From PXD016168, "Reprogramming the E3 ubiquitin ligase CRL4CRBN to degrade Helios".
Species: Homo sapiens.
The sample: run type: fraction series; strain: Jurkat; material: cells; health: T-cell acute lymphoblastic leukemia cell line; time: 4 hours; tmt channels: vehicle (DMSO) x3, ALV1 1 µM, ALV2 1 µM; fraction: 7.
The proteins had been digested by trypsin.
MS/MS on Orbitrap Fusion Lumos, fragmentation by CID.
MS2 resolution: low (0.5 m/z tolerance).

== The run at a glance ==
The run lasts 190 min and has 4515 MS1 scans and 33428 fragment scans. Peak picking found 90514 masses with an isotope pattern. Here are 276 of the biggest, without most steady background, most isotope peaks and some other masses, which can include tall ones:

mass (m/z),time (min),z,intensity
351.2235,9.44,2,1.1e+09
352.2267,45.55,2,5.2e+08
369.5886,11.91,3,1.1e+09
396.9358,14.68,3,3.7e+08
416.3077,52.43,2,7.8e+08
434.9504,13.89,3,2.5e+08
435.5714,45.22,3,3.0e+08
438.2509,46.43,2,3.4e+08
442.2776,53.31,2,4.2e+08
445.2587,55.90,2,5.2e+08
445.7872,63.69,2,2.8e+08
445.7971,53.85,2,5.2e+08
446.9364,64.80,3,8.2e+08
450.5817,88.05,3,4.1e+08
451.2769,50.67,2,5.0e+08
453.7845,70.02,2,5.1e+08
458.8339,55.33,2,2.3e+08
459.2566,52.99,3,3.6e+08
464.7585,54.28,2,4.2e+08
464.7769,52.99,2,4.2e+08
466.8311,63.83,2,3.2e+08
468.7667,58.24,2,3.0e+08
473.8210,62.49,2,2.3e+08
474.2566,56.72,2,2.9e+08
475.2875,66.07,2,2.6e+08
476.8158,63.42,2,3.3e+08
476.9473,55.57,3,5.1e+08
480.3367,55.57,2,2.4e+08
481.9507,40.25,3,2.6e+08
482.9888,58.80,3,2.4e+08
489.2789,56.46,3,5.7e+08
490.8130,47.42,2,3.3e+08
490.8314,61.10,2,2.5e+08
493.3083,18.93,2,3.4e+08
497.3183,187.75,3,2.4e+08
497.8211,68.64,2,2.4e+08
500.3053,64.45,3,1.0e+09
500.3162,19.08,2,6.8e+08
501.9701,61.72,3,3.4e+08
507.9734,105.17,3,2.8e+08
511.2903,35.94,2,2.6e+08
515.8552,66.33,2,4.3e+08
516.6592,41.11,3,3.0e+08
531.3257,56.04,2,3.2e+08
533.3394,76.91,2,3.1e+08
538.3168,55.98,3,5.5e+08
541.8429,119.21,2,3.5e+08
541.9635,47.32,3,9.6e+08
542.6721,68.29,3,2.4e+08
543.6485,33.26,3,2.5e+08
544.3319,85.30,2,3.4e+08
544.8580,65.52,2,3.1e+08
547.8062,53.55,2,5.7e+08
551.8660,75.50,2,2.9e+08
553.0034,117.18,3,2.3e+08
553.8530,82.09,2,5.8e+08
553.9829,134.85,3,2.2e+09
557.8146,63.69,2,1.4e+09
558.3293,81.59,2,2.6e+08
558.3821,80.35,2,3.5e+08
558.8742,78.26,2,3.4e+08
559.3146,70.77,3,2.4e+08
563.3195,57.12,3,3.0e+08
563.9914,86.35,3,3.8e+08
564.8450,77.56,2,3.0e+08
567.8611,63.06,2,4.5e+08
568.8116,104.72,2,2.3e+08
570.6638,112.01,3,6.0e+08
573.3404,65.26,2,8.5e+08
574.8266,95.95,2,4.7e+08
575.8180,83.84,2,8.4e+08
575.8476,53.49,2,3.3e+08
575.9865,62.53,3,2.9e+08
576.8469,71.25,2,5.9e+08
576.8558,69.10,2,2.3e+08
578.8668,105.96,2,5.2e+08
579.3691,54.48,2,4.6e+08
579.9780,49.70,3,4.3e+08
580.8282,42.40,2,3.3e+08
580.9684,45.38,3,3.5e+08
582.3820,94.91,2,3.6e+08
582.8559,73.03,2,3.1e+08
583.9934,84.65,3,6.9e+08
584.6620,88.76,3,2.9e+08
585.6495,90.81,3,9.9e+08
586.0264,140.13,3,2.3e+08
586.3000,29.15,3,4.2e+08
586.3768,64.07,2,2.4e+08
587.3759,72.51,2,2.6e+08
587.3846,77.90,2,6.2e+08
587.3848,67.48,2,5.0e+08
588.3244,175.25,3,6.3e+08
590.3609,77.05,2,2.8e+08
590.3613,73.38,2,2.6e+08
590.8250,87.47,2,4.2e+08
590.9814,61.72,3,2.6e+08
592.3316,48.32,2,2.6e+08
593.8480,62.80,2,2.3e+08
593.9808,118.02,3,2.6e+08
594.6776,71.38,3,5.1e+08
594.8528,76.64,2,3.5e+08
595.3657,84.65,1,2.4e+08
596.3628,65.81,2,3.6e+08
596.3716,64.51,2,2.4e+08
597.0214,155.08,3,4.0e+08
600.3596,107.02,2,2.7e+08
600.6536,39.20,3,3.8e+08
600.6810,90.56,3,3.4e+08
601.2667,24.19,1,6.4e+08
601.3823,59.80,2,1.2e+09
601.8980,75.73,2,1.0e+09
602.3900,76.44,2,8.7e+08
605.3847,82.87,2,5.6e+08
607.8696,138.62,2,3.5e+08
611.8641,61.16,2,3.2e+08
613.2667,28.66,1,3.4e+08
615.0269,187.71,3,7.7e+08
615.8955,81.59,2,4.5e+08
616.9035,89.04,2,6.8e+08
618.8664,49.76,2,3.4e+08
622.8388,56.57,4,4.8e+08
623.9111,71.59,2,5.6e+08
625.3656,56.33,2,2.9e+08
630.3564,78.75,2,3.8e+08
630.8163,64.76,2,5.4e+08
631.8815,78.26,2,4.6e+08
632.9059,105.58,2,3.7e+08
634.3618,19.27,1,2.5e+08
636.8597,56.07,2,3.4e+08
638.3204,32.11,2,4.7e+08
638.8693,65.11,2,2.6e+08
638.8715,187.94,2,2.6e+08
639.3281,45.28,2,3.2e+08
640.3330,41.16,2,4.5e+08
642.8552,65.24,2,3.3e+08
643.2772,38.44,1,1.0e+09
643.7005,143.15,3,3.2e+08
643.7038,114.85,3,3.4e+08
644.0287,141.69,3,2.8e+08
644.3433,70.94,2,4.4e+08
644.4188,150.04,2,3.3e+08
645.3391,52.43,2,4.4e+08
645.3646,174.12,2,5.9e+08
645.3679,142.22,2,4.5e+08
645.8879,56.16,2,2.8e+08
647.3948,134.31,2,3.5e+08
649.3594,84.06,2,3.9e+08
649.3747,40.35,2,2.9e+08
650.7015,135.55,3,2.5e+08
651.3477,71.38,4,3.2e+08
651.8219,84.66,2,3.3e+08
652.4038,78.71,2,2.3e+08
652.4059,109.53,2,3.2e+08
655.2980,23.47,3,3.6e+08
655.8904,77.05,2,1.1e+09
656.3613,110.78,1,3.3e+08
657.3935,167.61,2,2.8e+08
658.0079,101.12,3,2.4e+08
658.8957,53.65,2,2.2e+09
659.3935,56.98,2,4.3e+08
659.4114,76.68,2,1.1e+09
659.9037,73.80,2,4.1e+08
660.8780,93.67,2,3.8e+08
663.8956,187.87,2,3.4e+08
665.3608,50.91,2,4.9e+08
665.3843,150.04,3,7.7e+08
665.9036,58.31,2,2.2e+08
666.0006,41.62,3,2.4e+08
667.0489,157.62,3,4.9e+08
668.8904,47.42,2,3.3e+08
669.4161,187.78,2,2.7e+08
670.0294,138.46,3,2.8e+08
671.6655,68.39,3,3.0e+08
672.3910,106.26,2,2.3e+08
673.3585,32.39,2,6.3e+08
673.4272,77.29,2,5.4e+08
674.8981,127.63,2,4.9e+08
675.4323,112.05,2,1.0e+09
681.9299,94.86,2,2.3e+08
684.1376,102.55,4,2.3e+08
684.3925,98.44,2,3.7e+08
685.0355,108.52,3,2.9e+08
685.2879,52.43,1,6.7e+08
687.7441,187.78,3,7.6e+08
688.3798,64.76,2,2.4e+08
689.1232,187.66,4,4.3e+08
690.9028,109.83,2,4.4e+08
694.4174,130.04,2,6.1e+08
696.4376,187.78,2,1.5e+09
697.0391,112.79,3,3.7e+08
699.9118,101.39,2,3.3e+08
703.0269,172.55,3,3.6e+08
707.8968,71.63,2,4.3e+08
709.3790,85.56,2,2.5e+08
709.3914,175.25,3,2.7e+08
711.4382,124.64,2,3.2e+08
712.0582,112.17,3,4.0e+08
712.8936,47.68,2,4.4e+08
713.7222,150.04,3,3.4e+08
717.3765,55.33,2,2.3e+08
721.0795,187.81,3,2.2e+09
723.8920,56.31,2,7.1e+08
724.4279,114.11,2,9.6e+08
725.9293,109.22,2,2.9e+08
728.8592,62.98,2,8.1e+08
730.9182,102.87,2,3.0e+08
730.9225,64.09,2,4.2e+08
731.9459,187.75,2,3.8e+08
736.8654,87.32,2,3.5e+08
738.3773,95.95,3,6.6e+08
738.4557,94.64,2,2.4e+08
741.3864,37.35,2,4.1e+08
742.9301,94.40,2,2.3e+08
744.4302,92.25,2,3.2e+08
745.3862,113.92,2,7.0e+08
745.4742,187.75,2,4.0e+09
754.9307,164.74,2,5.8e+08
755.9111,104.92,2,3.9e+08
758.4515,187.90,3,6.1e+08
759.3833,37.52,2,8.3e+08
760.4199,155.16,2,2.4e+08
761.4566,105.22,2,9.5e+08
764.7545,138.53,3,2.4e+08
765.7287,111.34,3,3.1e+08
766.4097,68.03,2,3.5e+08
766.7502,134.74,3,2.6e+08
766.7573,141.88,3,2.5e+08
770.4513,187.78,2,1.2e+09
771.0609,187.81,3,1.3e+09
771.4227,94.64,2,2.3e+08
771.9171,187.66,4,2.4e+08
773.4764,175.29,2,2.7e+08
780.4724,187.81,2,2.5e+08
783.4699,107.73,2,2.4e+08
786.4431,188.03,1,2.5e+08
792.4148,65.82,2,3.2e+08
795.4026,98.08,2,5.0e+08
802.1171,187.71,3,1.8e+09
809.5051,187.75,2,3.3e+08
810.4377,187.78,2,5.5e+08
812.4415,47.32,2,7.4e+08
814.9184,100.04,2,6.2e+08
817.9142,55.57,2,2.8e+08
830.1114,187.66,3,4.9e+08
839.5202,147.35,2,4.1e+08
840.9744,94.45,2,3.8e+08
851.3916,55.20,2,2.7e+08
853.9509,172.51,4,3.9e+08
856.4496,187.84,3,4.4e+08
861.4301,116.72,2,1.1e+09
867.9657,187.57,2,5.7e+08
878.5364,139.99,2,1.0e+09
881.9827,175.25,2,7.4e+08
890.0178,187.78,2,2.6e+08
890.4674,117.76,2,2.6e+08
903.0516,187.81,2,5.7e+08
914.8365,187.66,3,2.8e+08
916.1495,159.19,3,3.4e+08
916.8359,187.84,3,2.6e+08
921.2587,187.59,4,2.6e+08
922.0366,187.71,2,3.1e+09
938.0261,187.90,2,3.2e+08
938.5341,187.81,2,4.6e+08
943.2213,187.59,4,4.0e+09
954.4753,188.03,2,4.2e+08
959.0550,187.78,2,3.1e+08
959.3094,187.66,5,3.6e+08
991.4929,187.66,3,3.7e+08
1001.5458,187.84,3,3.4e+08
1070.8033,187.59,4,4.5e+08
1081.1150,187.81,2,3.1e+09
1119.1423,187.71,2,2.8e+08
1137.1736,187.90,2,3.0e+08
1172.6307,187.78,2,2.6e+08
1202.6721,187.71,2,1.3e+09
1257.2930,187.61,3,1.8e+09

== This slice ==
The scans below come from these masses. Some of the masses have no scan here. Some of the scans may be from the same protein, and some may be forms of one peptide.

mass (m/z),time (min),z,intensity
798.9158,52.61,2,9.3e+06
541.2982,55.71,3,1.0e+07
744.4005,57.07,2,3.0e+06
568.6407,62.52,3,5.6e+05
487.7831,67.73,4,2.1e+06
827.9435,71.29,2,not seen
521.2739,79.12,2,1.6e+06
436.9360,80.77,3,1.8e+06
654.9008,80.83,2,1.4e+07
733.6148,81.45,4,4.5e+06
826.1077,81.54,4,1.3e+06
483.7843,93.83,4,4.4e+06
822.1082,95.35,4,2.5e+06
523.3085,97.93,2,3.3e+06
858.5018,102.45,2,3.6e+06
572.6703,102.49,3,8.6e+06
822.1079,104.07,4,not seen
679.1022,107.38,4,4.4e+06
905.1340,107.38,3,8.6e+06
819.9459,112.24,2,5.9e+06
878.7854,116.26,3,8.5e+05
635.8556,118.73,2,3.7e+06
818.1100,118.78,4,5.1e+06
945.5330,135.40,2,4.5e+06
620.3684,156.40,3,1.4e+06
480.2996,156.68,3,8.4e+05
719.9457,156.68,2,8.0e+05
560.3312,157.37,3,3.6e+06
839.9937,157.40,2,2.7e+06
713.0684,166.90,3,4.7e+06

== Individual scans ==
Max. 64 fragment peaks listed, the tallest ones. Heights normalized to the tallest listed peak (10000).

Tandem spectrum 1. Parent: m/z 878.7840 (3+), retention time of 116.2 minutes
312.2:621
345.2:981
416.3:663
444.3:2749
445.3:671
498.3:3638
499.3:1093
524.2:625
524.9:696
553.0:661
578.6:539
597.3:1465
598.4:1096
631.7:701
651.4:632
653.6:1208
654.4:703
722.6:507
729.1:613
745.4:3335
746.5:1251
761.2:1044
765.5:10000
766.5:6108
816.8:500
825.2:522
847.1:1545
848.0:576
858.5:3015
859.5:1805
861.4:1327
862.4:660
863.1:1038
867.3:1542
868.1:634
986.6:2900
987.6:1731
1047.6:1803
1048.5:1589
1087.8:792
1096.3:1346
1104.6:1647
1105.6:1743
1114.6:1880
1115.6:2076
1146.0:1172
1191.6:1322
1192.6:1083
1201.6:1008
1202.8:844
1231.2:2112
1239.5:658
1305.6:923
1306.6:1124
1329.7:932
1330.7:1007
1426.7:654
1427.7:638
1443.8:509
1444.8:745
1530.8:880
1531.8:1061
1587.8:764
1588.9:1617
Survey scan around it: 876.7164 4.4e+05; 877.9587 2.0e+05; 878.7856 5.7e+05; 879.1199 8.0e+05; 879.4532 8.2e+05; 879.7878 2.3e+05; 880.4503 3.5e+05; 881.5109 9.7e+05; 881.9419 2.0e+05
Best hit: [TMT6plex]-DVPGFLQQSQNSGPGQPAVWHR (99%)
Protein: 26S proteasome non-ATPase regulatory subunit 13 (PSMD13, Q9UNM6)
Peak annotations: y2+ = 312.2, y3+ = 498.3, y4+ = 597.3, y6+ = 765.5, y9+ = 1047.6, y9++ = 524.2, y10+ = 1104.6, y10++ = 553.0, y11+ = 1191.6, y12+ = 1305.6, y12++ = 653.6, y14++ = 761.2, y15++ = 825.2, y20++ = 1096.3, y21++ = 1146.0, b1+ = 345.2, b2+ = 444.3, b5+ = 745.4, b6+ = 858.5, b7+ = 986.6, b8+ = 1114.6, b9+ = 1201.6, b10+ = 1329.7, b11+ = 1443.8, b11++ = 722.6, b12+ = 1530.8, b13+ = 1587.8, y5-NH3+ = 651.4, b11-NH3+ = 1426.7, a2+ = 416.3, b2+ M+1 = 445.3, y3+ M+1 = 499.3, b5+ M+1 = 746.5, y6+ M+1 = 766.5, b6+ M+1 = 859.5, b7+ M+1 = 987.6, y11+ M+1 = 1192.6, b9+ M+1 = 1202.8, b11-NH3+ M+1 = 1427.7

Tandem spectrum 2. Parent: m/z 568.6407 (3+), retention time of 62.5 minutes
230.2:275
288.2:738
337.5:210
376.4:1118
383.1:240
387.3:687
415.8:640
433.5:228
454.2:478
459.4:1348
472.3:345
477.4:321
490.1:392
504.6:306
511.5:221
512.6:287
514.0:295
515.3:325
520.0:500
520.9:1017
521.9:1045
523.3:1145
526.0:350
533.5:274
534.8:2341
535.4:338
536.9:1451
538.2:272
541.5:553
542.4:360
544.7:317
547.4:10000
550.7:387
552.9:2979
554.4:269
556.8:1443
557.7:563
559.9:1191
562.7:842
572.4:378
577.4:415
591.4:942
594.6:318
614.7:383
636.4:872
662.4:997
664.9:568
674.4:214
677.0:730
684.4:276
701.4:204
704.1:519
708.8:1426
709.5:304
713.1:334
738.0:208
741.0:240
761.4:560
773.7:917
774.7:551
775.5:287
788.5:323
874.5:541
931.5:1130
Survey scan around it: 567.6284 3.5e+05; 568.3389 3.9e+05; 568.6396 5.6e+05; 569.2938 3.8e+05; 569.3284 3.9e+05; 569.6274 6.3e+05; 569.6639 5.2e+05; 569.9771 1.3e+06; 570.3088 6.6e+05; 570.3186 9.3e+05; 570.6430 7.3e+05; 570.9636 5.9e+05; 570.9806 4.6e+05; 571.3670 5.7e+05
Best hit: [TMT6plex]-DSDDVLGHIM[Oxidation]K[TMT6plex] (99%)
Protein: Protein timeless homolog (TIMELESS, Q9UNS1)
Peak annotations: y1+ = 376.4, y2+ = 523.3, y3+ = 636.4, y4+ = 773.7, y5++ = 415.8, y6++ = 472.3, y7++ = 521.9, b3+ = 547.4, b4+ = 662.4, b5+ = 761.4, b6+ = 874.5, b7+ = 931.5, b8++ = 534.8, b9++ = 591.4, b10++ = 664.9, p-H2O+++ = 562.7, y4+ M+1 = 774.7

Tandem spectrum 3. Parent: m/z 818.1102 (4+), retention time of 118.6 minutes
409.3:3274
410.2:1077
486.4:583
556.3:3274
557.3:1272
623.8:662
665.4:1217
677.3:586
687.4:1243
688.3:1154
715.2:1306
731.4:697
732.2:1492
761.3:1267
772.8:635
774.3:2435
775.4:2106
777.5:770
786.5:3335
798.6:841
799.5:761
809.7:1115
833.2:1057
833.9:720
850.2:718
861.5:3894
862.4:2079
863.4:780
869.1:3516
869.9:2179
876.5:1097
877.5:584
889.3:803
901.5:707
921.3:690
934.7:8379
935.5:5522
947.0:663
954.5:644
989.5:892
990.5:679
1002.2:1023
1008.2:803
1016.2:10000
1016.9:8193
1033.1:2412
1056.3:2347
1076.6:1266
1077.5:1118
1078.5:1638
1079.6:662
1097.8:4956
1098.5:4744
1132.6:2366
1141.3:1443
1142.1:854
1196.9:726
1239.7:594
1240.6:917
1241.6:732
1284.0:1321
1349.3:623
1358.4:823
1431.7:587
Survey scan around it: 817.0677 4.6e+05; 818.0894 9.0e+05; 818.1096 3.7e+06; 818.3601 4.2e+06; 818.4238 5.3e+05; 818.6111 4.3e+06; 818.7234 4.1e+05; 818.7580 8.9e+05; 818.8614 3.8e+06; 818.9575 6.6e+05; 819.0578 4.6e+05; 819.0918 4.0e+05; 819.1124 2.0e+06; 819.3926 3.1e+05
Best hit: [TMT6plex]-FVEGVDSDYHDENMYYSQSSMFPHR (99%)
Protein: CCR4-NOT transcription complex subunit 2 (CNOT2, Q9NZN8)
Peak annotations: y3+ = 409.3, y4+ = 556.3, y5+ = 687.4, y6+ = 774.3, y7+ = 861.5, y8+ = 989.5, y9+ = 1076.6, y17+++ = 731.4, y19+++ = 798.6, b6+ = 876.5, b8+ = 1078.5, b13++ = 869.1, b14++ = 934.7, b15++ = 1016.2, b16++ = 1097.8, b17++ = 1141.3, a7+ = 935.5, y14++ or y22+++ = 889.3, y3+ M+1 = 410.2, y4+ M+1 = 557.3, y7+ M+1 = 862.4, b6+ M+1 = 877.5, y8+ M+1 = 990.5, b8+ M+1 = 1079.6

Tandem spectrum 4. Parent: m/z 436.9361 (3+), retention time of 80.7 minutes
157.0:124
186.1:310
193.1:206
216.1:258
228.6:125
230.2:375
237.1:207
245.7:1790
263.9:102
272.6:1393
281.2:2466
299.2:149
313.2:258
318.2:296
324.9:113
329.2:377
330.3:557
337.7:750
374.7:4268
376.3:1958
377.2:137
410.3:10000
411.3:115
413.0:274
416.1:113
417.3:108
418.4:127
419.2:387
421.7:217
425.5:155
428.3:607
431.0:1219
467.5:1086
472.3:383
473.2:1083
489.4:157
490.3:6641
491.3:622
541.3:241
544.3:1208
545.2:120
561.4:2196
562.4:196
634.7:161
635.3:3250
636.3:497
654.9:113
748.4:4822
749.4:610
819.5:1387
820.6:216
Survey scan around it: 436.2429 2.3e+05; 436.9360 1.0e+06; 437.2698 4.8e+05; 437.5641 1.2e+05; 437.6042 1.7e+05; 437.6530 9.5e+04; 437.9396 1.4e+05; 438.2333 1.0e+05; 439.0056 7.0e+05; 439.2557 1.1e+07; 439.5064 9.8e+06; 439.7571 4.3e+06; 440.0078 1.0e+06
Best hit: [TMT6plex]-ELYLANK[TMT6plex] (99%)
Protein: Protein timeless homolog (TIMELESS, Q9UNS1)
Peak annotations: y1+ = 376.3, y2+ = 490.3, y2++ = 245.7, y3+ = 561.4, y3++ = 281.2, y4++ = 337.7, y5++ = 419.2, b3+ = 635.3, b4+ = 748.4, b4++ = 374.7, b5+ = 819.5, b5++ = 410.3, b6++ = 467.5, y2-NH3+ = 473.2, y3-NH3+ = 544.3, p-H2O+++ = 431.0, y1+ M+1 = 377.2, y2+ M+1 = 491.3, y3-NH3+ M+1 = 545.2, y3+ M+1 = 562.4, b3+ M+1 = 636.3, b4+ M+1 = 749.4, b5+ M+1 = 820.6

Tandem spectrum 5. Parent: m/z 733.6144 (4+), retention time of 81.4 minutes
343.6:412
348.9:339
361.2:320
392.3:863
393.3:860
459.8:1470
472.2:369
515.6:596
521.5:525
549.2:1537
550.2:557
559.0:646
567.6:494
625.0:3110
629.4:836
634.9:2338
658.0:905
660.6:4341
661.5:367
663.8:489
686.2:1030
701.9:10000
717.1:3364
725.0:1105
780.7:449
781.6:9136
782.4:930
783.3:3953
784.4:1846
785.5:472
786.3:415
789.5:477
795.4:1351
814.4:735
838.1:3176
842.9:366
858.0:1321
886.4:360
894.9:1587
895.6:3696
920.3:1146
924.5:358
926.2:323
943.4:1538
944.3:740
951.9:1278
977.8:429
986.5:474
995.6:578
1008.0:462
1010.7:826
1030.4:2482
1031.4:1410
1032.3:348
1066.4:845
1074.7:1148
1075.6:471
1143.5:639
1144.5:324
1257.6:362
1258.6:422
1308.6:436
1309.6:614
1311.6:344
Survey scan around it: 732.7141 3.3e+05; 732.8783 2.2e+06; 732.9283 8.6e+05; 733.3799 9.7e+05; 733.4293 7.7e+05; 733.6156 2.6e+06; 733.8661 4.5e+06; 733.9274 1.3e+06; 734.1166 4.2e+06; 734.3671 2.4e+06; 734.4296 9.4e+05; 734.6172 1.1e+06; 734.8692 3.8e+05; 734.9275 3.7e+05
Best hit: [TMT6plex]-K[TMT6plex]SEDSGADALELNLSC[Carbamidomethyl]PHGMGER (99%)
Protein: Dihydropyrimidine dehydrogenase [NADP(+)] (DPYD, Q12882)
Peak annotations: y3+ = 361.2, y5+ = 549.2, y6++ = 343.6, y7+ = 783.3, y7++ = 392.3, y8+ = 943.4, y8++ = 472.2, y9+ = 1030.4, y10+ = 1143.5, y11+ = 1257.6, y11++ = 629.4, b4++ = 459.8, b8++ = 625.0, b9++ = 660.6, b10++ = 717.1, b11++ = 781.6, b12++ = 838.1, b13++ = 894.9, b14++ = 951.9, b18+++ = 795.4, b20+++ = 858.0, y6+ or y12++ = 686.2, b16-H2O++ or b16-NH3++ = 1066.4, y5+ M+1 = 550.2, y7+ M+1 = 784.4, y8+ M+1 = 944.3, y9+ M+1 = 1031.4, y10+ M+1 = 1144.5

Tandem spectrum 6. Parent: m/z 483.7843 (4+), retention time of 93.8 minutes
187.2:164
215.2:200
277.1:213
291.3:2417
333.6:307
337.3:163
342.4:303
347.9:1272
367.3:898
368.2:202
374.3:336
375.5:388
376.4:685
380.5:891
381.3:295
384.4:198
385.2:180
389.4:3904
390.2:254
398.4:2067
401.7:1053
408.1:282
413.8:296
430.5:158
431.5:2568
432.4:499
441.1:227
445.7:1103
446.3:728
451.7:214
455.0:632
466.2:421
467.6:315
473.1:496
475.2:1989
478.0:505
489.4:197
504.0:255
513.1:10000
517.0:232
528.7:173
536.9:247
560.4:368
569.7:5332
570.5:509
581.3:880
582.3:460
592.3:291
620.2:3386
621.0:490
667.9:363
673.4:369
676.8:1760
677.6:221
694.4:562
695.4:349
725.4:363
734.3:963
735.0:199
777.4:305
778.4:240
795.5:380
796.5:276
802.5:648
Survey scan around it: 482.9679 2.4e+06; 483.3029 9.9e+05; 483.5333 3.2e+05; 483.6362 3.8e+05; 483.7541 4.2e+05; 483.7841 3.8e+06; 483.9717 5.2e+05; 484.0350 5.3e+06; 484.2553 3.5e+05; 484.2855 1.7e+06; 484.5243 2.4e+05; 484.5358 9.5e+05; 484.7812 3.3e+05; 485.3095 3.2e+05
Best hit: [TMT6plex]-HVDLTLYTMRPK[TMT6plex] (99%)
Protein: F-box/LRR-repeat protein 12 (FBXL12, Q9NXK8)
Peak annotations: y1+ = 376.4, y5++ = 431.5, y6++ = 513.1, y7++ = 569.7, y8++ = 620.2, y9++ = 676.8, y10++ = 734.3, b1+ = 367.3, b2+ = 466.2, b3+ = 581.3, b3++ = 291.3, b4+ = 694.4, b4++ = 347.9, b5+ = 795.5, b5++ = 398.4, b5-H2O++ = 389.4, b1+ M+1 = 368.2

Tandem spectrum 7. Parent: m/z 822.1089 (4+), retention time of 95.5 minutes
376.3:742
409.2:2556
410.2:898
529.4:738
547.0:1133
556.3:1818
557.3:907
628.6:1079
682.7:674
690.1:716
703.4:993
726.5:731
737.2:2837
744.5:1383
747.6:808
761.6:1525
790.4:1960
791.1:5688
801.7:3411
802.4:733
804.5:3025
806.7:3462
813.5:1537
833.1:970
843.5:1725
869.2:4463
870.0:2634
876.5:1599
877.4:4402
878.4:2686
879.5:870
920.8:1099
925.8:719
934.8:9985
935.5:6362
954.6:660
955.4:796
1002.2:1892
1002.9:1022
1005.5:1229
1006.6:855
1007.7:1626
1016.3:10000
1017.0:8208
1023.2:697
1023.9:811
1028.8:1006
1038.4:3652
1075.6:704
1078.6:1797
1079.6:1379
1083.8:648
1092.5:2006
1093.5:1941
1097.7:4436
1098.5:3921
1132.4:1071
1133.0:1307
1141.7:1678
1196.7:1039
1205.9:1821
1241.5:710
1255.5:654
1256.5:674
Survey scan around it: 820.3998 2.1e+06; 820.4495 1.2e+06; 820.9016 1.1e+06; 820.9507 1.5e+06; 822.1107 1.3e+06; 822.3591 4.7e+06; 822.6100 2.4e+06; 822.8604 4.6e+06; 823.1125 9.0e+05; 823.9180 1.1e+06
Relative to scan 3, the neutral mass is about 15.99 Da heavier. The peaks in common include scan 3's b6+, b8+, b13++, b14++, b15++, b16++, y3+ and y4+. Moved by the same mass: that scan's y5+ to 703.4, y6+ to 790.4, y7+ to 877.4, y8+ to 1005.5, y9+ to 1092.5.
Best hit: [TMT6plex]-FVEGVDSDYHDENMYYSQSSM[Oxidation]FPHR (99%)
Protein: CCR4-NOT transcription complex subunit 2 (CNOT2, Q9NZN8)
Peak annotations: y3+ = 409.2, y4+ = 556.3, y5+ = 703.4, y6+ = 790.4, y7+ = 877.4, y8+ = 1005.5, y9+ = 1092.5, y9++ = 547.0, y10+ = 1255.5, y15++ = 954.6, y16++ = 1023.2, y19++ = 1205.9, b5+ = 761.6, b6+ = 876.5, b8+ = 1078.6, b9+ = 1241.5, b10++ = 690.1, b11++ = 747.6, b13++ = 869.2, b14++ = 934.8, b15++ = 1016.3, b16++ = 1097.7, y9-NH3+ = 1075.6, y3+ M+1 = 410.2, y7+ M+1 = 878.4, y8+ M+1 = 1006.6, b8+ M+1 = 1079.6

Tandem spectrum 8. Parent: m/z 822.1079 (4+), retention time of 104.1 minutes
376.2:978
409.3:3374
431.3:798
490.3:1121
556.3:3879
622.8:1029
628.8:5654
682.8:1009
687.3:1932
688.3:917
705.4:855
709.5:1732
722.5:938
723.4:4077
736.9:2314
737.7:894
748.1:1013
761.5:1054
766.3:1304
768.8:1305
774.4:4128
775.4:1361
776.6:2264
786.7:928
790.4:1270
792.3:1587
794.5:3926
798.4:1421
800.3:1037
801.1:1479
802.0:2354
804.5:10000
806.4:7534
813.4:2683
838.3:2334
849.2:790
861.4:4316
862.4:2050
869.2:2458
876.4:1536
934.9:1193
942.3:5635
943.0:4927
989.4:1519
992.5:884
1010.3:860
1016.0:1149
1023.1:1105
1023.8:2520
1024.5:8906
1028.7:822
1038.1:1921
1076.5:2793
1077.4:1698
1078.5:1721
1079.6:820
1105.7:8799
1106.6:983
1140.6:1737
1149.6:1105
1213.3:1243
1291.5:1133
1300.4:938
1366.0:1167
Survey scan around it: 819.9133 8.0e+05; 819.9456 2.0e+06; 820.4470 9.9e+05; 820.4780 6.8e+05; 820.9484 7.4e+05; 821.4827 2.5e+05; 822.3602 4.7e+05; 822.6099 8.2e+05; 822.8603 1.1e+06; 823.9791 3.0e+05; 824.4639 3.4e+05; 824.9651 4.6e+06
The same precursor as scan 7, but 9 min later. A modification may sit on another residue here, which would move the fragments between the two sites. Shared peaks include scan 7's b5+, b6+, b8+, b13++, y3+, y4+ and y16++.
Best hit: [TMT6plex]-FVEGVDSDYHDENM[Oxidation]YYSQSSMFPHR (99%)
Protein: CCR4-NOT transcription complex subunit 2 (CNOT2, Q9NZN8)
Peak annotations: y3+ = 409.3, y4+ = 556.3, y5+ = 687.3, y6+ = 774.4, y7+ = 861.4, y7++ = 431.3, y8+ = 989.4, y9+ = 1076.5, y16++ = 1023.1, b5+ = 761.5, b6+ = 876.4, b8+ = 1078.5, b13++ = 869.2, b14++ = 942.3, b15++ = 1023.8, b16++ = 1105.7, b18++ = 1213.3, b20++ = 1300.4, y5+ M+1 = 688.3, y7+ M+1 = 862.4, y9+ M+1 = 1077.4, b8+ M+1 = 1079.6

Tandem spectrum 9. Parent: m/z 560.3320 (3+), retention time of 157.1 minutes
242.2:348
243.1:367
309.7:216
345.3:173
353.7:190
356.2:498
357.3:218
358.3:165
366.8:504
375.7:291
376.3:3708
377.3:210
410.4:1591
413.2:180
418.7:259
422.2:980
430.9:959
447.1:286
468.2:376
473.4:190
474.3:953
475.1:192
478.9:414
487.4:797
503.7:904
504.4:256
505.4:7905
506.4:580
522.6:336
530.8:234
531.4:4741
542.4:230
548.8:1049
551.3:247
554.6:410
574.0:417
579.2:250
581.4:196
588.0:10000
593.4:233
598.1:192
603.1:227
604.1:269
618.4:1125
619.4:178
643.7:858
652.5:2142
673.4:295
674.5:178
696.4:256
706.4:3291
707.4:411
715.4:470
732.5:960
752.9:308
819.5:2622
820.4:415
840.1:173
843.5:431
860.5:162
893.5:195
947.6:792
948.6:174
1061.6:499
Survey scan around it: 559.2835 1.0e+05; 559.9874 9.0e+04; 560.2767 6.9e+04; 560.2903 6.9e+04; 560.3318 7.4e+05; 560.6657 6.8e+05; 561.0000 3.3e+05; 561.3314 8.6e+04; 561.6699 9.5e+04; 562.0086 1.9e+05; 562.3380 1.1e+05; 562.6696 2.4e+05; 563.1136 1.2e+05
Best hit: [TMT6plex]-YEAIIQNLEK[TMT6plex] (99%)
Protein: RB1-inducible coiled-coil protein 1 (RB1CC1, Q8TDY2)
Peak annotations: y1+ = 376.3, y2+ = 505.4, y3+ = 618.4, y3++ = 309.7, y4+ = 732.5, y4++ = 366.8, y5++ = 430.9, b3+ = 593.4, b4+ = 706.4, b5+ = 819.5, b5++ = 410.4, b6+ = 947.6, b6++ = 474.3, b7+ = 1061.6, b7++ = 531.4, b8++ = 588.0, b9++ = 652.5, y4-NH3+ = 715.4, b2-H2O+ = 504.4, y9++ or b9-H2O++ = 643.7, y1+ M+1 = 377.3, y2+ M+1 = 506.4, y3+ M+1 = 619.4, b4+ M+1 = 707.4, b5+ M+1 = 820.4, b6+ M+1 = 948.6

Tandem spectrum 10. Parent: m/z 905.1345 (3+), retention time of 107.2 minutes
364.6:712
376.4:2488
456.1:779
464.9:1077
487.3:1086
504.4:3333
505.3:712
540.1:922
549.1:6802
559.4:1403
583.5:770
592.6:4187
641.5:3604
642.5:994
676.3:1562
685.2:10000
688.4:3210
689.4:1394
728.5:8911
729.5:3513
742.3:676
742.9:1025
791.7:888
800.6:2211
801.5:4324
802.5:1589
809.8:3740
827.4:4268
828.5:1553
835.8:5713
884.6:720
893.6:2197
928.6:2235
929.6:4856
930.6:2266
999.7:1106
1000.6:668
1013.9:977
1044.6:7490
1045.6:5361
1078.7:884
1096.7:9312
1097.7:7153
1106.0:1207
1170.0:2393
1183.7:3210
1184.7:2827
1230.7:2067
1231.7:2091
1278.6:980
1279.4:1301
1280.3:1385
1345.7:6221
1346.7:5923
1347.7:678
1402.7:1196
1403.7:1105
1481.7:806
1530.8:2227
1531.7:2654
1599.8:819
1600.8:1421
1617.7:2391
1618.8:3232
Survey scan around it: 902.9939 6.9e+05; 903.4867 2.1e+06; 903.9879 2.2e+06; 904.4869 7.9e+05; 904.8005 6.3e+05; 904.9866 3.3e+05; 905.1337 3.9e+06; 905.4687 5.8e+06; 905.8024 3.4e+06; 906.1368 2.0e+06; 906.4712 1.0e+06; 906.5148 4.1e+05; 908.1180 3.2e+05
Best hit: [TMT6plex]-SIEELQDWDGQSPATVSHQK[TMT6plex] (99%)
Protein: Dihydropyrimidine dehydrogenase [NADP(+)] (DPYD, Q12882)
Peak annotations: y1+ = 376.4, y2+ = 504.4, y3+ = 641.5, y4+ = 728.5, y4++ = 364.6, y5+ = 827.4, y6+ = 928.6, y6++ = 464.9, y7+ = 999.7, y8+ = 1096.7, y8++ = 549.1, y9+ = 1183.7, y9++ = 592.6, y11++ = 685.2, y12++ = 742.3, y13++ = 835.8, y16++ = 1013.9, b3+ = 559.4, b4+ = 688.4, b5+ = 801.5, b6+ = 929.6, b7+ = 1044.6, b8+ = 1230.7, b9+ = 1345.7, b10+ = 1402.7, b11+ = 1530.8, b12+ = 1617.7, b12++ = 809.8, b18++ = 1106.0, b19++ = 1170.0, y2-NH3+ = 487.3, y9-H2O++ = 583.5, b12-H2O+ = 1599.8, b12-NH3+ = 1600.8, b12-H2O++ = 800.6, y2+ M+1 = 505.3, y3+ M+1 = 642.5, b4+ M+1 = 689.4, y4+ M+1 = 729.5, b5+ M+1 = 802.5, y5+ M+1 = 828.5, b6+ M+1 = 930.6, y7+ M+1 = 1000.6, b7+ M+1 = 1045.6, y8+ M+1 = 1097.7, y9+ M+1 = 1184.7, b9+ M+1 = 1346.7, b10+ M+1 = 1403.7, b11+ M+1 = 1531.7

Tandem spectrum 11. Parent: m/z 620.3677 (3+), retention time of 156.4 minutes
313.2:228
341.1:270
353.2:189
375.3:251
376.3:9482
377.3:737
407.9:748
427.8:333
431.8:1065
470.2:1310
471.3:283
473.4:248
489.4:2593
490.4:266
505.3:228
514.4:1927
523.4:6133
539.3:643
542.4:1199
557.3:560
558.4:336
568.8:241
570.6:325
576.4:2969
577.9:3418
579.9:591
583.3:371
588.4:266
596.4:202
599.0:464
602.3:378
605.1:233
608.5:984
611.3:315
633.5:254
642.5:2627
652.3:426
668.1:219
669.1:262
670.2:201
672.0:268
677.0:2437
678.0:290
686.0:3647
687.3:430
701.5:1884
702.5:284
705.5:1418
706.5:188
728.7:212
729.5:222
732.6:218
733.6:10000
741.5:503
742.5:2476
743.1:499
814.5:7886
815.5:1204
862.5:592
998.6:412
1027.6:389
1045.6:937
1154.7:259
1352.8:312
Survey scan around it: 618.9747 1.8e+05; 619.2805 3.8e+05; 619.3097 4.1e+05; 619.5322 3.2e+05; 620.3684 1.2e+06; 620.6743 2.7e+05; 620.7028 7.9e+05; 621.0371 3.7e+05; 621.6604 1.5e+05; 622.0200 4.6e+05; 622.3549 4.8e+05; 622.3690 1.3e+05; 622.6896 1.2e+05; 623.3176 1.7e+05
Best hit: [TMT6plex]-LASSILPN[Deamidated]GAESLK[TMT6plex] (95%)
Protein: Protein timeless homolog (TIMELESS, Q9UNS1)
Peak annotations: y1+ = 376.3, y2+ = 489.4, y3+ = 576.4, y4+ = 705.5, y8+ = 1045.6, y8++ = 523.4, y9++ = 579.9, b4+ = 588.4, b5+ = 701.5, b6+ = 814.5, b9++ = 542.4, b10+ = 1154.7, b10++ = 577.9, b11++ = 642.5, b12++ = 686.0, b13++ = 742.5, b11-H2O++ = 633.5, b12-H2O+ = 1352.8, b12-H2O++ = 677.0, b13-H2O++ = 733.6, a3+ = 473.4, y1+ M+1 = 377.3, y2+ M+1 = 490.4, b5+ M+1 = 702.5, y4+ M+1 = 706.5

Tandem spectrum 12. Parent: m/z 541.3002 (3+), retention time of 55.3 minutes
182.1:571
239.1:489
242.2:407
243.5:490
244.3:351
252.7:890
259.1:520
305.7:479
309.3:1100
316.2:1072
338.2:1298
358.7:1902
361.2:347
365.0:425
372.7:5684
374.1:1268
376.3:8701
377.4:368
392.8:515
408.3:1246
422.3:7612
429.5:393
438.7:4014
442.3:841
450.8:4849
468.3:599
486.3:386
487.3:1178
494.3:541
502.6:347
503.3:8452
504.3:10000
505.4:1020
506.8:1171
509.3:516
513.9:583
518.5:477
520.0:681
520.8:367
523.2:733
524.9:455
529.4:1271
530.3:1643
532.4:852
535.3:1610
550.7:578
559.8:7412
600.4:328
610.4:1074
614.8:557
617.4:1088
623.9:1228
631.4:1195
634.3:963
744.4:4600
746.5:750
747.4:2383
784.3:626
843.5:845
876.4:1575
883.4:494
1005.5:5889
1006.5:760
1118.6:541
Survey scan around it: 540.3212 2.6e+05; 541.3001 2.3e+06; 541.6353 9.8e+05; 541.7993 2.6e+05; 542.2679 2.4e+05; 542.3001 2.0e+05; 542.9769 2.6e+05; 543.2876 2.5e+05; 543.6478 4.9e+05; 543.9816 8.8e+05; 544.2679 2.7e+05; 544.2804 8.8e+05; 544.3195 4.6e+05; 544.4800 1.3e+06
Best hit: [TMT6plex]-QEM[Oxidation]IEELQK[TMT6plex] (99%)
Protein: General transcription and DNA repair factor IIH helicase/translocase subunit XPB (ERCC3, P19447)
Peak annotations: y1+ = 376.3, y2+ = 504.3, y2++ = 252.7, y3+ = 617.4, y3++ = 309.3, y4+ = 746.5, b2+ = 487.3, b3+ = 634.3, b4+ = 747.4, b5+ = 876.4, b6+ = 1005.5, b6++ = 503.3, b7+ = 1118.6, b7++ = 559.8, y3-NH3+ = 600.4, y4++ or b4++ = 374.1, b5++ or y5++ = 438.7, b8++ or y8-H2O++ = 623.9, p-H2O+++ = 535.3, y1+ M+1 = 377.4, y2+ M+1 = 505.4, b6+ M+1 = 1006.5

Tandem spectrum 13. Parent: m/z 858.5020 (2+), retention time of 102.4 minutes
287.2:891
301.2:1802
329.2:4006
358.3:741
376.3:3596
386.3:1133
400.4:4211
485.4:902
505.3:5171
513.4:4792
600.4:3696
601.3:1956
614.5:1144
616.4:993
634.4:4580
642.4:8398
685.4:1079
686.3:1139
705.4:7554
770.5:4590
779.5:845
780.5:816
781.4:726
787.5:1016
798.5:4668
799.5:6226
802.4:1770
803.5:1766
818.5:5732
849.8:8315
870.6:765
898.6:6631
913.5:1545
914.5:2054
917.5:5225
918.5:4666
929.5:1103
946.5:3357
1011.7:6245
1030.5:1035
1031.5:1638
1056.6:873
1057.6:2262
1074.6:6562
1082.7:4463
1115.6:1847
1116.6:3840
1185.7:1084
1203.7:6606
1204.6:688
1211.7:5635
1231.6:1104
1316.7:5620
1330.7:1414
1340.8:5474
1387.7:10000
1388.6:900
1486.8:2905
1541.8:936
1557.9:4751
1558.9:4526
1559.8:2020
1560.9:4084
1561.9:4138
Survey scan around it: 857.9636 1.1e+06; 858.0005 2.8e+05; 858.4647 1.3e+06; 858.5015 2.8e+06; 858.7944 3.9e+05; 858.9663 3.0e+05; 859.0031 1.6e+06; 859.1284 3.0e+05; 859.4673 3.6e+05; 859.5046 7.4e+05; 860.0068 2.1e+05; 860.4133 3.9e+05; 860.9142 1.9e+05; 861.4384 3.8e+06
Best hit: [TMT6plex]-VALEQQLAEEK[TMT6plex] (99%)
Protein: E3 ubiquitin-protein ligase RNF10 (RNF10, Q8N5U6)
Peak annotations: y1+ = 376.3, y2+ = 505.3, y3+ = 634.4, y4+ = 705.4, y5+ = 818.5, y6+ = 946.5, y7+ = 1074.6, y8+ = 1203.7, y9+ = 1316.7, y10+ = 1387.7, b1+ = 329.2, b2+ = 400.4, b3+ = 513.4, b4+ = 642.4, b5+ = 770.5, b6+ = 898.6, b7+ = 1011.7, b8+ = 1082.7, b9+ = 1211.7, b10+ = 1340.8, y1-H2O+ = 358.3, y3-H2O+ = 616.4, y6-NH3+ = 929.5, y7-H2O+ = 1056.6, y7-NH3+ = 1057.6, y8-H2O+ = 1185.7, y10-H2O++ = 685.4, a1+ = 301.2, a3+ = 485.4, a4+ = 614.5, a6+ = 870.6, p-H2O++ = 849.8, y8+ M+1 = 1204.6, y10+ M+1 = 1388.6

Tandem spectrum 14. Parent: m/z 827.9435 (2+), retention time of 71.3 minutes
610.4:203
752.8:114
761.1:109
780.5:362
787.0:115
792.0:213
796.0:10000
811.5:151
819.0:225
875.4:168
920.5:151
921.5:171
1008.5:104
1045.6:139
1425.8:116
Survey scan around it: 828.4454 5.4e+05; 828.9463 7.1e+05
Best hit: [TMT6plex]-PGPEGLPGM[Oxidation]ALGASR (60%)
Protein: Tumor necrosis factor alpha-induced protein 3 (TNFAIP3, P21580), if the peptide is right
Peak annotations: b4+ = 610.4, b6+ = 780.5, p-H2O++ = 819.0

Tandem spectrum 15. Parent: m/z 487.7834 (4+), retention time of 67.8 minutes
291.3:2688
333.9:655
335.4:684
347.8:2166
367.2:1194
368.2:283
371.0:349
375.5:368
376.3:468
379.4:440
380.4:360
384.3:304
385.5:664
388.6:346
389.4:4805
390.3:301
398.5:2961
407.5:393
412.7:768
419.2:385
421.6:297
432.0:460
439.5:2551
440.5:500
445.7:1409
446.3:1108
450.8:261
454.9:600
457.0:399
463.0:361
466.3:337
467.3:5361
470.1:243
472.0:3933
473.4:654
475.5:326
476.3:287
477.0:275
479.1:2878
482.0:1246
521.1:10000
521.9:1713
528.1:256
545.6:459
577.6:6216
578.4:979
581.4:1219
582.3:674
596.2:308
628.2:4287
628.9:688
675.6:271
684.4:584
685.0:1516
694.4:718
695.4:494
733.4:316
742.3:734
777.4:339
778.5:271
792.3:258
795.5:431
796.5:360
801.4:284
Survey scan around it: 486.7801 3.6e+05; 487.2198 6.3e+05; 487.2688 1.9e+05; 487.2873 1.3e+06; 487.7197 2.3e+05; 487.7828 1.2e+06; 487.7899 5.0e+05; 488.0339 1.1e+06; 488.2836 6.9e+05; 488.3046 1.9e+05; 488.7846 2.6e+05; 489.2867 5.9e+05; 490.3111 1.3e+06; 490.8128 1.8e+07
Compared with scan 6, the neutral mass is about 16.00 Da heavier. Recurring here: that scan's b1+, b2+, b3+, b3++, b4+, b5+, b5++ and y1+. Shifted by that mass, divided by the ion's charge: scan 6's y5++ to 439.5, y6++ to 521.1, y7++ to 577.6, y8++ to 628.2.
Best hit: [TMT6plex]-HVDLTLYTM[Oxidation]RPK[TMT6plex] (99%)
Protein: F-box/LRR-repeat protein 12 (FBXL12, Q9NXK8)
Peak annotations: y1+ = 376.3, y2+ = 473.4, y5++ = 439.5, y6++ = 521.1, y7++ = 577.6, y8++ = 628.2, b1+ = 367.2, b2+ = 466.3, b3+ = 581.4, b3++ = 291.3, b4+ = 694.4, b5+ = 795.5, b5++ = 398.5, b4++ or y6+++ = 347.8, b1+ M+1 = 368.2

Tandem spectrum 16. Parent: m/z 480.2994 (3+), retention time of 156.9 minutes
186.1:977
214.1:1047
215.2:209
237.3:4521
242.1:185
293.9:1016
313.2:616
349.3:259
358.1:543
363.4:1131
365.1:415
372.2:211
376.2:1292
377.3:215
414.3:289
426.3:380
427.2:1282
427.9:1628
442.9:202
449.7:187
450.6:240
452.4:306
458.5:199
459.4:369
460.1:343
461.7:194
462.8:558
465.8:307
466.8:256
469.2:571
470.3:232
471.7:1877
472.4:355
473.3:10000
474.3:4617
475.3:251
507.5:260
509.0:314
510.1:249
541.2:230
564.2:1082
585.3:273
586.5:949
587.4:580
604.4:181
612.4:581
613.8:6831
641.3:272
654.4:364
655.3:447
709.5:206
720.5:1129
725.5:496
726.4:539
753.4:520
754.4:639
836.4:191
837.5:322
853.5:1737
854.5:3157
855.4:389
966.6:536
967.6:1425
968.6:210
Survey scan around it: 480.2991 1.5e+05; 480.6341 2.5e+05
Best hit: NVVLDALQLPK[TMT6plex] (99%)
Protein: F-box/LRR-repeat protein 18 (FBXL18, Q96ME1)
Peak annotations: y1+ = 376.2, y2+ = 473.3, y2++ = 237.3, y3+ = 586.5, y3++ = 293.9, y5++ = 414.3, y7++ = 507.5, y8++ = 564.2, y9++ = 613.8, b2+ = 214.1, b3+ = 313.2, b4+ = 426.3, b6+ = 612.4, b7+ = 725.5, b7++ = 363.4, b8+ = 853.5, b8++ = 427.2, b9+ = 966.6, a2+ = 186.1, y1+ M+1 = 377.3

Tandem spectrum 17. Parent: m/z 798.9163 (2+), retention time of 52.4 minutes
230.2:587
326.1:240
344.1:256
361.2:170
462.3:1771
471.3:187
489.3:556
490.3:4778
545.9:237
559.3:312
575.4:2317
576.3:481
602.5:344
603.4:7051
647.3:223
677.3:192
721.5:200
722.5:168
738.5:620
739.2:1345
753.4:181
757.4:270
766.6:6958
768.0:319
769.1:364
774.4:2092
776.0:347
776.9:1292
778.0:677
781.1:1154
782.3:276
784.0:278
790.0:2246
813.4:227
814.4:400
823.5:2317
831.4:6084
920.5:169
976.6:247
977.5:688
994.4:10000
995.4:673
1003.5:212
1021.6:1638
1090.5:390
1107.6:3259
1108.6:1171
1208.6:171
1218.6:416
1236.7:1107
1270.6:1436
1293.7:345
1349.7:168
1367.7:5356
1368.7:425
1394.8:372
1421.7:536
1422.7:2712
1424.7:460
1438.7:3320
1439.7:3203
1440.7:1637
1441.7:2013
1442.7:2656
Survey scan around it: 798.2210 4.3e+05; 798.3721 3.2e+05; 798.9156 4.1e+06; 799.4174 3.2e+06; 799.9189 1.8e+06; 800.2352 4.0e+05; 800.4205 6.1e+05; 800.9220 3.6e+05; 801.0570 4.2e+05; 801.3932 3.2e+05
Best hit: [TMT6plex]-PYIYGPTSQGER (99%)
Protein: General transcription and DNA repair factor IIH helicase/translocase subunit XPB (ERCC3, P19447)
Peak annotations: y3+ = 361.2, y4+ = 489.3, y5+ = 576.3, y6+ = 677.3, y7+ = 774.4, y8+ = 831.4, y9+ = 994.4, y10+ = 1107.6, y11+ = 1270.6, b2+ = 490.3, b3+ = 603.4, b4+ = 766.6, b5+ = 823.5, b6+ = 920.5, b7+ = 1021.6, b9+ = 1236.7, b10+ = 1293.7, b11+ = 1422.7, y3-NH3+ = 344.1, y4-H2O+ = 471.3, y5-NH3+ = 559.3, y7-NH3+ = 757.4, y8-H2O+ = 813.4, y8-NH3+ = 814.4, y9-H2O+ = 976.6, y9-NH3+ = 977.5, b7-H2O+ = 1003.5, b9-H2O+ = 1218.6, a2+ = 462.3, a3+ = 575.4, a4+ = 738.5, a11+ = 1394.8, p-H2O++ = 790.0, y9+ M+1 = 995.4

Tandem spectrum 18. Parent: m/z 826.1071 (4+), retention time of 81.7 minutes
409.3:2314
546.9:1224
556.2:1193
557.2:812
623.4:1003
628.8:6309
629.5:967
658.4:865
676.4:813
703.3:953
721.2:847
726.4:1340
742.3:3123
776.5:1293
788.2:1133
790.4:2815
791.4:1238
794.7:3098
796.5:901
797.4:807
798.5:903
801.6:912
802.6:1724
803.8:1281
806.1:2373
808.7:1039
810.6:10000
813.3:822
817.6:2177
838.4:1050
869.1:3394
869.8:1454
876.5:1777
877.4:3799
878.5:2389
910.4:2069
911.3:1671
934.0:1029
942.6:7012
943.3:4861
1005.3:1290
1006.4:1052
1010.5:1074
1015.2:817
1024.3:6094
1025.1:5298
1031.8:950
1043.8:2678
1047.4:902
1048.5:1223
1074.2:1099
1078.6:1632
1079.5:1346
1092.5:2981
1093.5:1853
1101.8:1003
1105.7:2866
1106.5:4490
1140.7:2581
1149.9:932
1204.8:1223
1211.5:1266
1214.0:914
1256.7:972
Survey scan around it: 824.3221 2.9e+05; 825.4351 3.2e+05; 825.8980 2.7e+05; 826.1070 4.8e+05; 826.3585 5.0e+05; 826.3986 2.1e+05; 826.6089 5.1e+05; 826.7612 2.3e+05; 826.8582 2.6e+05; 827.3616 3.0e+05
Against scan 7, the neutral mass is about 15.99 Da heavier. Recurring here: that scan's y3+, y4+, y5+, y6+, y7+, y8+, y9+ and y9++. Moved by the same mass, divided by the ion's charge: that scan's b14++ to 942.6, b15++ to 1024.3, b16++ to 1105.7.
Best hit: [TMT6plex]-FVEGVDSDYHDENM[Oxidation]YYSQSSM[Oxidation]FPHR (99%)
Protein: CCR4-NOT transcription complex subunit 2 (CNOT2, Q9NZN8)
Peak annotations: y3+ = 409.3, y4+ = 556.2, y5+ = 703.3, y6+ = 790.4, y7+ = 877.4, y8+ = 1005.3, y9+ = 1092.5, y9++ = 546.9, y17+++ = 742.3, b6+ = 876.5, b8+ = 1078.6, b13++ = 869.1, b14++ = 942.6, b15++ = 1024.3, b16++ = 1105.7, b19++ = 1256.7, y6+ M+1 = 791.4, y7+ M+1 = 878.5, y8+ M+1 = 1006.4, b8+ M+1 = 1079.5, y9+ M+1 = 1093.5

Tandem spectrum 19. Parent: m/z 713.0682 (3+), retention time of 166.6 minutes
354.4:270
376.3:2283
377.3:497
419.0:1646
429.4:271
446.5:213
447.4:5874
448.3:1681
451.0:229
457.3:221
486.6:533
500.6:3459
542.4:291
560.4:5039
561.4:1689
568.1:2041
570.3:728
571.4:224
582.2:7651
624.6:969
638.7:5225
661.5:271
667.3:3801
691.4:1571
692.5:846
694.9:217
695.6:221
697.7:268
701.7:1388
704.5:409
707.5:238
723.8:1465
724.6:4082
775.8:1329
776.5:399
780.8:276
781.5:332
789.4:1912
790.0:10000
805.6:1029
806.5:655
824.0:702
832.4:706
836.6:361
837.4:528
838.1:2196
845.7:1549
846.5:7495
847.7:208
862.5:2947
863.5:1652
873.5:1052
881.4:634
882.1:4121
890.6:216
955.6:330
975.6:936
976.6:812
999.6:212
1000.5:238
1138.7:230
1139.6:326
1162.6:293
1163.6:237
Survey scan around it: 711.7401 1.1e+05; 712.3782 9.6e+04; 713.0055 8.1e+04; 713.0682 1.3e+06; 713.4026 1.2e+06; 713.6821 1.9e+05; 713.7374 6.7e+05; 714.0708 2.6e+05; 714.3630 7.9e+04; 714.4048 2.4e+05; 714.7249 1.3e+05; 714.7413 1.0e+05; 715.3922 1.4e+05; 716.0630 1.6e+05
Best hit: [TMT6plex]-INIHEYYLGNMLAK[TMT6plex] (99%)
Protein: Endoplasmic reticulum lectin 1 (ERLEC1, Q96DZ1)
Peak annotations: y1+ = 376.3, y2+ = 447.4, y3+ = 560.4, y4+ = 691.4, y5+ = 805.6, y6+ = 862.5, y7+ = 975.6, y8+ = 1138.7, b2+ = 457.3, b4+ = 707.5, b4++ = 354.4, b5+ = 836.6, b5++ = 419.0, b6+ = 999.6, b6++ = 500.6, b7+ = 1162.6, b7++ = 582.2, b8++ = 638.7, b9++ = 667.3, b10++ = 723.8, b11++ = 789.4, b13++ = 881.4, y1+ M+1 = 377.3, y2+ M+1 = 448.3, y3+ M+1 = 561.4, y4+ M+1 = 692.5, y5+ M+1 = 806.5, y6+ M+1 = 863.5, b7+ M+1 = 1163.6

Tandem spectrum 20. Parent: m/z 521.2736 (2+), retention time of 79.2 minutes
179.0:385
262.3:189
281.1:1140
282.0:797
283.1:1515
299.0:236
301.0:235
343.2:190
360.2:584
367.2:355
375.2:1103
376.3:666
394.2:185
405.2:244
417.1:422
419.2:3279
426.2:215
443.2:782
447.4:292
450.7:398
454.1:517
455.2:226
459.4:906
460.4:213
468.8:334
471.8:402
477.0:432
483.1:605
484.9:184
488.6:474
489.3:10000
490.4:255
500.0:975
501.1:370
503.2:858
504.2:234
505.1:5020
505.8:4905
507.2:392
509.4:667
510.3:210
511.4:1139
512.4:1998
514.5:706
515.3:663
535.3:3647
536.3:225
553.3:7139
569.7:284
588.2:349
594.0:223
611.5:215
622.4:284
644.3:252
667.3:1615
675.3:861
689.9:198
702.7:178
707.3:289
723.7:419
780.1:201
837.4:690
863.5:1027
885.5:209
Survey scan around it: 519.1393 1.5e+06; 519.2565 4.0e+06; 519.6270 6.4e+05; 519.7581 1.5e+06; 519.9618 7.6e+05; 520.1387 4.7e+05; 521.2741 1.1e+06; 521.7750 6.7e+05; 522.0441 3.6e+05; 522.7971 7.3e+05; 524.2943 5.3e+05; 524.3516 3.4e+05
Best hit: GVPLSVNPVC[Carbamidomethyl] (99%)
Protein: Dihydropyrimidine dehydrogenase [NADP(+)] (DPYD, Q12882)
Peak annotations: y1+ = 179.0, y3+ = 375.2, y4+ = 489.3, y5+ = 588.2, y6+ = 675.3, b4+ = 367.2, b6+ = 553.3, b7+ = 667.3, b9+ = 863.5, b6-H2O+ = 535.3, p-H2O++ = 512.4, y4+ M+1 = 490.4, b6-H2O+ M+1 = 536.3

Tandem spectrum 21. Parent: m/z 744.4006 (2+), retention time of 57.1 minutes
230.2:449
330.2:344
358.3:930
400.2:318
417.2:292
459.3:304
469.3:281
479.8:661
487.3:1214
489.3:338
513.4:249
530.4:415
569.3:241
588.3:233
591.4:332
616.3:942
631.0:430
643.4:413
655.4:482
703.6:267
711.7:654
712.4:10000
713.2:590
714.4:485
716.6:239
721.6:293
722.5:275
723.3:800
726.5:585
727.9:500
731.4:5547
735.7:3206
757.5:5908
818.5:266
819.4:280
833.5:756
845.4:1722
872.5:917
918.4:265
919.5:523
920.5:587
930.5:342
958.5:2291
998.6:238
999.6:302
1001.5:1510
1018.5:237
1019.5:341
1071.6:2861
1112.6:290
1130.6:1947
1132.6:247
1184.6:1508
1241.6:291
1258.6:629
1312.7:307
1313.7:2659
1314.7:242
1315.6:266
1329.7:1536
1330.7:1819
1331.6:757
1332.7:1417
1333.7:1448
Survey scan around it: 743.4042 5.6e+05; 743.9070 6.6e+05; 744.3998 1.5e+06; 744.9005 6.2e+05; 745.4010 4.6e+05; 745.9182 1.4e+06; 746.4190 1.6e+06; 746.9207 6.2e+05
Best hit: [TMT6plex]-QEEDNLLIER (99%)
Protein: Protein timeless homolog (TIMELESS, Q9UNS1)
Peak annotations: y3+ = 417.2, y4+ = 530.4, y5+ = 643.4, y6+ = 757.5, y7+ = 872.5, y8+ = 1001.5, y9+ = 1130.6, b1+ = 358.3, b2+ = 487.3, b3+ = 616.3, b4+ = 731.4, b5+ = 845.4, b6+ = 958.5, b7+ = 1071.6, b8+ = 1184.6, b9+ = 1313.7, y3-NH3+ = 400.2, y4-NH3+ = 513.4, y9-H2O+ = 1112.6, b2-H2O+ = 469.3, a1+ = 330.2, a2+ = 459.3, a3+ = 588.3, a6+ = 930.5, p-H2O++ = 735.7, b9+ M+1 = 1314.7

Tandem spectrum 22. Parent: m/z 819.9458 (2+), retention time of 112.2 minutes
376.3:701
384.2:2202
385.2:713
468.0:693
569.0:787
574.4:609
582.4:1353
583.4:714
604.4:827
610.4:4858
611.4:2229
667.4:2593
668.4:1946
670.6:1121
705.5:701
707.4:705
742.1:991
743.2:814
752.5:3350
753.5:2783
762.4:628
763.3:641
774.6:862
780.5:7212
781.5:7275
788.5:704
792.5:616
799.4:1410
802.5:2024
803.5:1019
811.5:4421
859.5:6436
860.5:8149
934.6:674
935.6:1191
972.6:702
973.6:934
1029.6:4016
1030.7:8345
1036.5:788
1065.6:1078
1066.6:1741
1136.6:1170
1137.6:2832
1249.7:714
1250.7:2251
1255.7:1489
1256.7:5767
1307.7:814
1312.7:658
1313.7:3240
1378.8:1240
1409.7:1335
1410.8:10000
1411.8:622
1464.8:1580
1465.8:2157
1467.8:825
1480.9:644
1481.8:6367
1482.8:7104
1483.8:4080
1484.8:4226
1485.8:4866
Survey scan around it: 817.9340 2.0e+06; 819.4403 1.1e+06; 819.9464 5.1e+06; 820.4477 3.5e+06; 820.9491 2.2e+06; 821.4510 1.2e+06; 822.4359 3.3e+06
Best hit: [TMT6plex]-PGPEGLPGMALGASR (99%)
Protein: Tumor necrosis factor alpha-induced protein 3 (TNFAIP3, P21580)
Peak annotations: y6+ = 574.4, y7+ = 705.5, y9+ = 859.5, y10+ = 972.6, y11+ = 1029.6, y13+ = 1255.7, y14+ = 1312.7, b2+ = 384.2, b4+ = 610.4, b5+ = 667.4, b6+ = 780.5, b8+ = 934.6, b9+ = 1065.6, b10+ = 1136.6, b11+ = 1249.7, b14+ = 1464.8, a4+ = 582.4, a6+ = 752.5, b2+ M+1 = 385.2, b4+ M+1 = 611.4

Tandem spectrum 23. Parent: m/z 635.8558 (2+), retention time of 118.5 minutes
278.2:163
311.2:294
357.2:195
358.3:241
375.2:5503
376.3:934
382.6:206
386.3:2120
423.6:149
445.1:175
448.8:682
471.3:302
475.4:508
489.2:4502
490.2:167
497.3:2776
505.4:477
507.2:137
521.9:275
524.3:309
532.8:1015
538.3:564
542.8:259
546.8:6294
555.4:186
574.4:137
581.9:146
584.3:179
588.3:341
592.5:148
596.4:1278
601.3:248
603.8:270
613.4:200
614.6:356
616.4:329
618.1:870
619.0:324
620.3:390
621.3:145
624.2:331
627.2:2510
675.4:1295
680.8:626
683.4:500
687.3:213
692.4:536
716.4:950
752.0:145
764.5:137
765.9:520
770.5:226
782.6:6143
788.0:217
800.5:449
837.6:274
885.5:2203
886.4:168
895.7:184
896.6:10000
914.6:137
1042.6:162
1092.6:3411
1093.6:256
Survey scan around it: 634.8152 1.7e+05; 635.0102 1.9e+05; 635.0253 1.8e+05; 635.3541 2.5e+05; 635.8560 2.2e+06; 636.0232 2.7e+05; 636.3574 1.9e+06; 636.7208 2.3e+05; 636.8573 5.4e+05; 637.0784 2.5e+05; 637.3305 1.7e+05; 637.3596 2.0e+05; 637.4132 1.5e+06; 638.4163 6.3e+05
Compared with scan 20, this peptide measures about 229.16 Da heavier. Recurring here: scan 20's y3+, y4+, y5+ and y6+. Moved by the same mass: that scan's b4+ to 596.4, b6+ to 782.6, b7+ to 896.6, b9+ to 1092.6.
Best hit: [TMT6plex]-GVPLSVNPVC[Carbamidomethyl] (99%)
Protein: Dihydropyrimidine dehydrogenase [NADP(+)] (DPYD, Q12882)
Peak annotations: y2+ = 278.2, y3+ = 375.2, y4+ = 489.2, y5+ = 588.3, y6+ = 675.4, y8+ = 885.5, b2+ = 386.3, b4+ = 596.4, b5+ = 683.4, b6+ = 782.6, b7+ = 896.6, b9+ = 1092.6, y4-H2O+ = 471.3, y7-H2O+ = 770.5, b6-H2O+ = 764.5, a2+ = 358.3, y3+ M+1 = 376.3, y4+ M+1 = 490.2, y8+ M+1 = 886.4, b9+ M+1 = 1093.6

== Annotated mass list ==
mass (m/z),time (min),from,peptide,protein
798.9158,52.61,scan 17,[TMT6plex]-PYIYGPTSQGER,ERCC3
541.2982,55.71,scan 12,[TMT6plex]-QEM[Oxidation]IEELQK[TMT6plex],ERCC3
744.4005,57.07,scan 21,[TMT6plex]-QEEDNLLIER,TIMELESS
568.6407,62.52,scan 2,[TMT6plex]-DSDDVLGHIM[Oxidation]K[TMT6plex],TIMELESS
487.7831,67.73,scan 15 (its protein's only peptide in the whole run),[TMT6plex]-HVDLTLYTM[Oxidation]RPK[TMT6plex],FBXL12 (rests on one peptide)
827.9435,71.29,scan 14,[TMT6plex]-PGPEGLPGM[Oxidation]ALGASR (uncertain),"TNFAIP3, if the peptide is right"
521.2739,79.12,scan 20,GVPLSVNPVC[Carbamidomethyl],DPYD
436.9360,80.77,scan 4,[TMT6plex]-ELYLANK[TMT6plex],TIMELESS
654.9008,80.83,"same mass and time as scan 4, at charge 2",[TMT6plex]-ELYLANK[TMT6plex],TIMELESS
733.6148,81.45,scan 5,[TMT6plex]-K[TMT6plex]SEDSGADALELNLSC[Carbamidomethyl]PHGMGER,DPYD
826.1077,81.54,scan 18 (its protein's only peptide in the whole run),[TMT6plex]-FVEGVDSDYHDENM[Oxidation]YYSQSSM[Oxidation]FPHR,CNOT2 (rests on one peptide)
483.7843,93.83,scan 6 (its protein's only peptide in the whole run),[TMT6plex]-HVDLTLYTMRPK[TMT6plex],FBXL12 (rests on one peptide)
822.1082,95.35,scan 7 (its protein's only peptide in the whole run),[TMT6plex]-FVEGVDSDYHDENMYYSQSSM[Oxidation]FPHR,CNOT2 (rests on one peptide)
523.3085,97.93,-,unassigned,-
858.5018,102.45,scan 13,[TMT6plex]-VALEQQLAEEK[TMT6plex],RNF10
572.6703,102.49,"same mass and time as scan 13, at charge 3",[TMT6plex]-VALEQQLAEEK[TMT6plex],RNF10
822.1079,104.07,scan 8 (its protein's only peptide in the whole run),[TMT6plex]-FVEGVDSDYHDENM[Oxidation]YYSQSSMFPHR,CNOT2 (rests on one peptide)
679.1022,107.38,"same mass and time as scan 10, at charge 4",[TMT6plex]-SIEELQDWDGQSPATVSHQK[TMT6plex],DPYD
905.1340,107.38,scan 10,[TMT6plex]-SIEELQDWDGQSPATVSHQK[TMT6plex],DPYD
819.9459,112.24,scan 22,[TMT6plex]-PGPEGLPGMALGASR,TNFAIP3
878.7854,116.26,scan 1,[TMT6plex]-DVPGFLQQSQNSGPGQPAVWHR,PSMD13
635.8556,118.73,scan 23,[TMT6plex]-GVPLSVNPVC[Carbamidomethyl],DPYD
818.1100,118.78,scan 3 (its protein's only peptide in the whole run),[TMT6plex]-FVEGVDSDYHDENMYYSQSSMFPHR,CNOT2 (rests on one peptide)
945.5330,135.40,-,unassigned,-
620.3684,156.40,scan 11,[TMT6plex]-LASSILPN[Deamidated]GAESLK[TMT6plex],TIMELESS
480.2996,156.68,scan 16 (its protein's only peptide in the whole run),NVVLDALQLPK[TMT6plex],FBXL18 (rests on one peptide)
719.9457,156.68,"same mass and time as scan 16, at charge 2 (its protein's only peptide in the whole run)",NVVLDALQLPK[TMT6plex],FBXL18 (rests on one peptide)
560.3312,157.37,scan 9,[TMT6plex]-YEAIIQNLEK[TMT6plex],RB1CC1
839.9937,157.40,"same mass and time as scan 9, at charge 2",[TMT6plex]-YEAIIQNLEK[TMT6plex],RB1CC1
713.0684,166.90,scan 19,[TMT6plex]-INIHEYYLGNMLAK[TMT6plex],ERLEC1

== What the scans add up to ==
- Scans 2, 4, 11 and 21: 4 peptides of Protein timeless homolog (TIMELESS, Q9UNS1). These scans cover residues 149-158, 832-838, 906-916 and 951-964 of its 1208 residues.
- Scans 5, 10, 20 and 23: 3 peptides of Dihydropyrimidine dehydrogenase [NADP(+)] (DPYD, Q12882). These scans cover residues 656-678, 842-861 and 1016-1025 of its 1025 residues.
- Scans 12 and 17: 2 peptides of General transcription and DNA repair factor IIH helicase/translocase subunit XPB (ERCC3, P19447). These scans cover residues 274-282 and 578-589 of its 782 residues.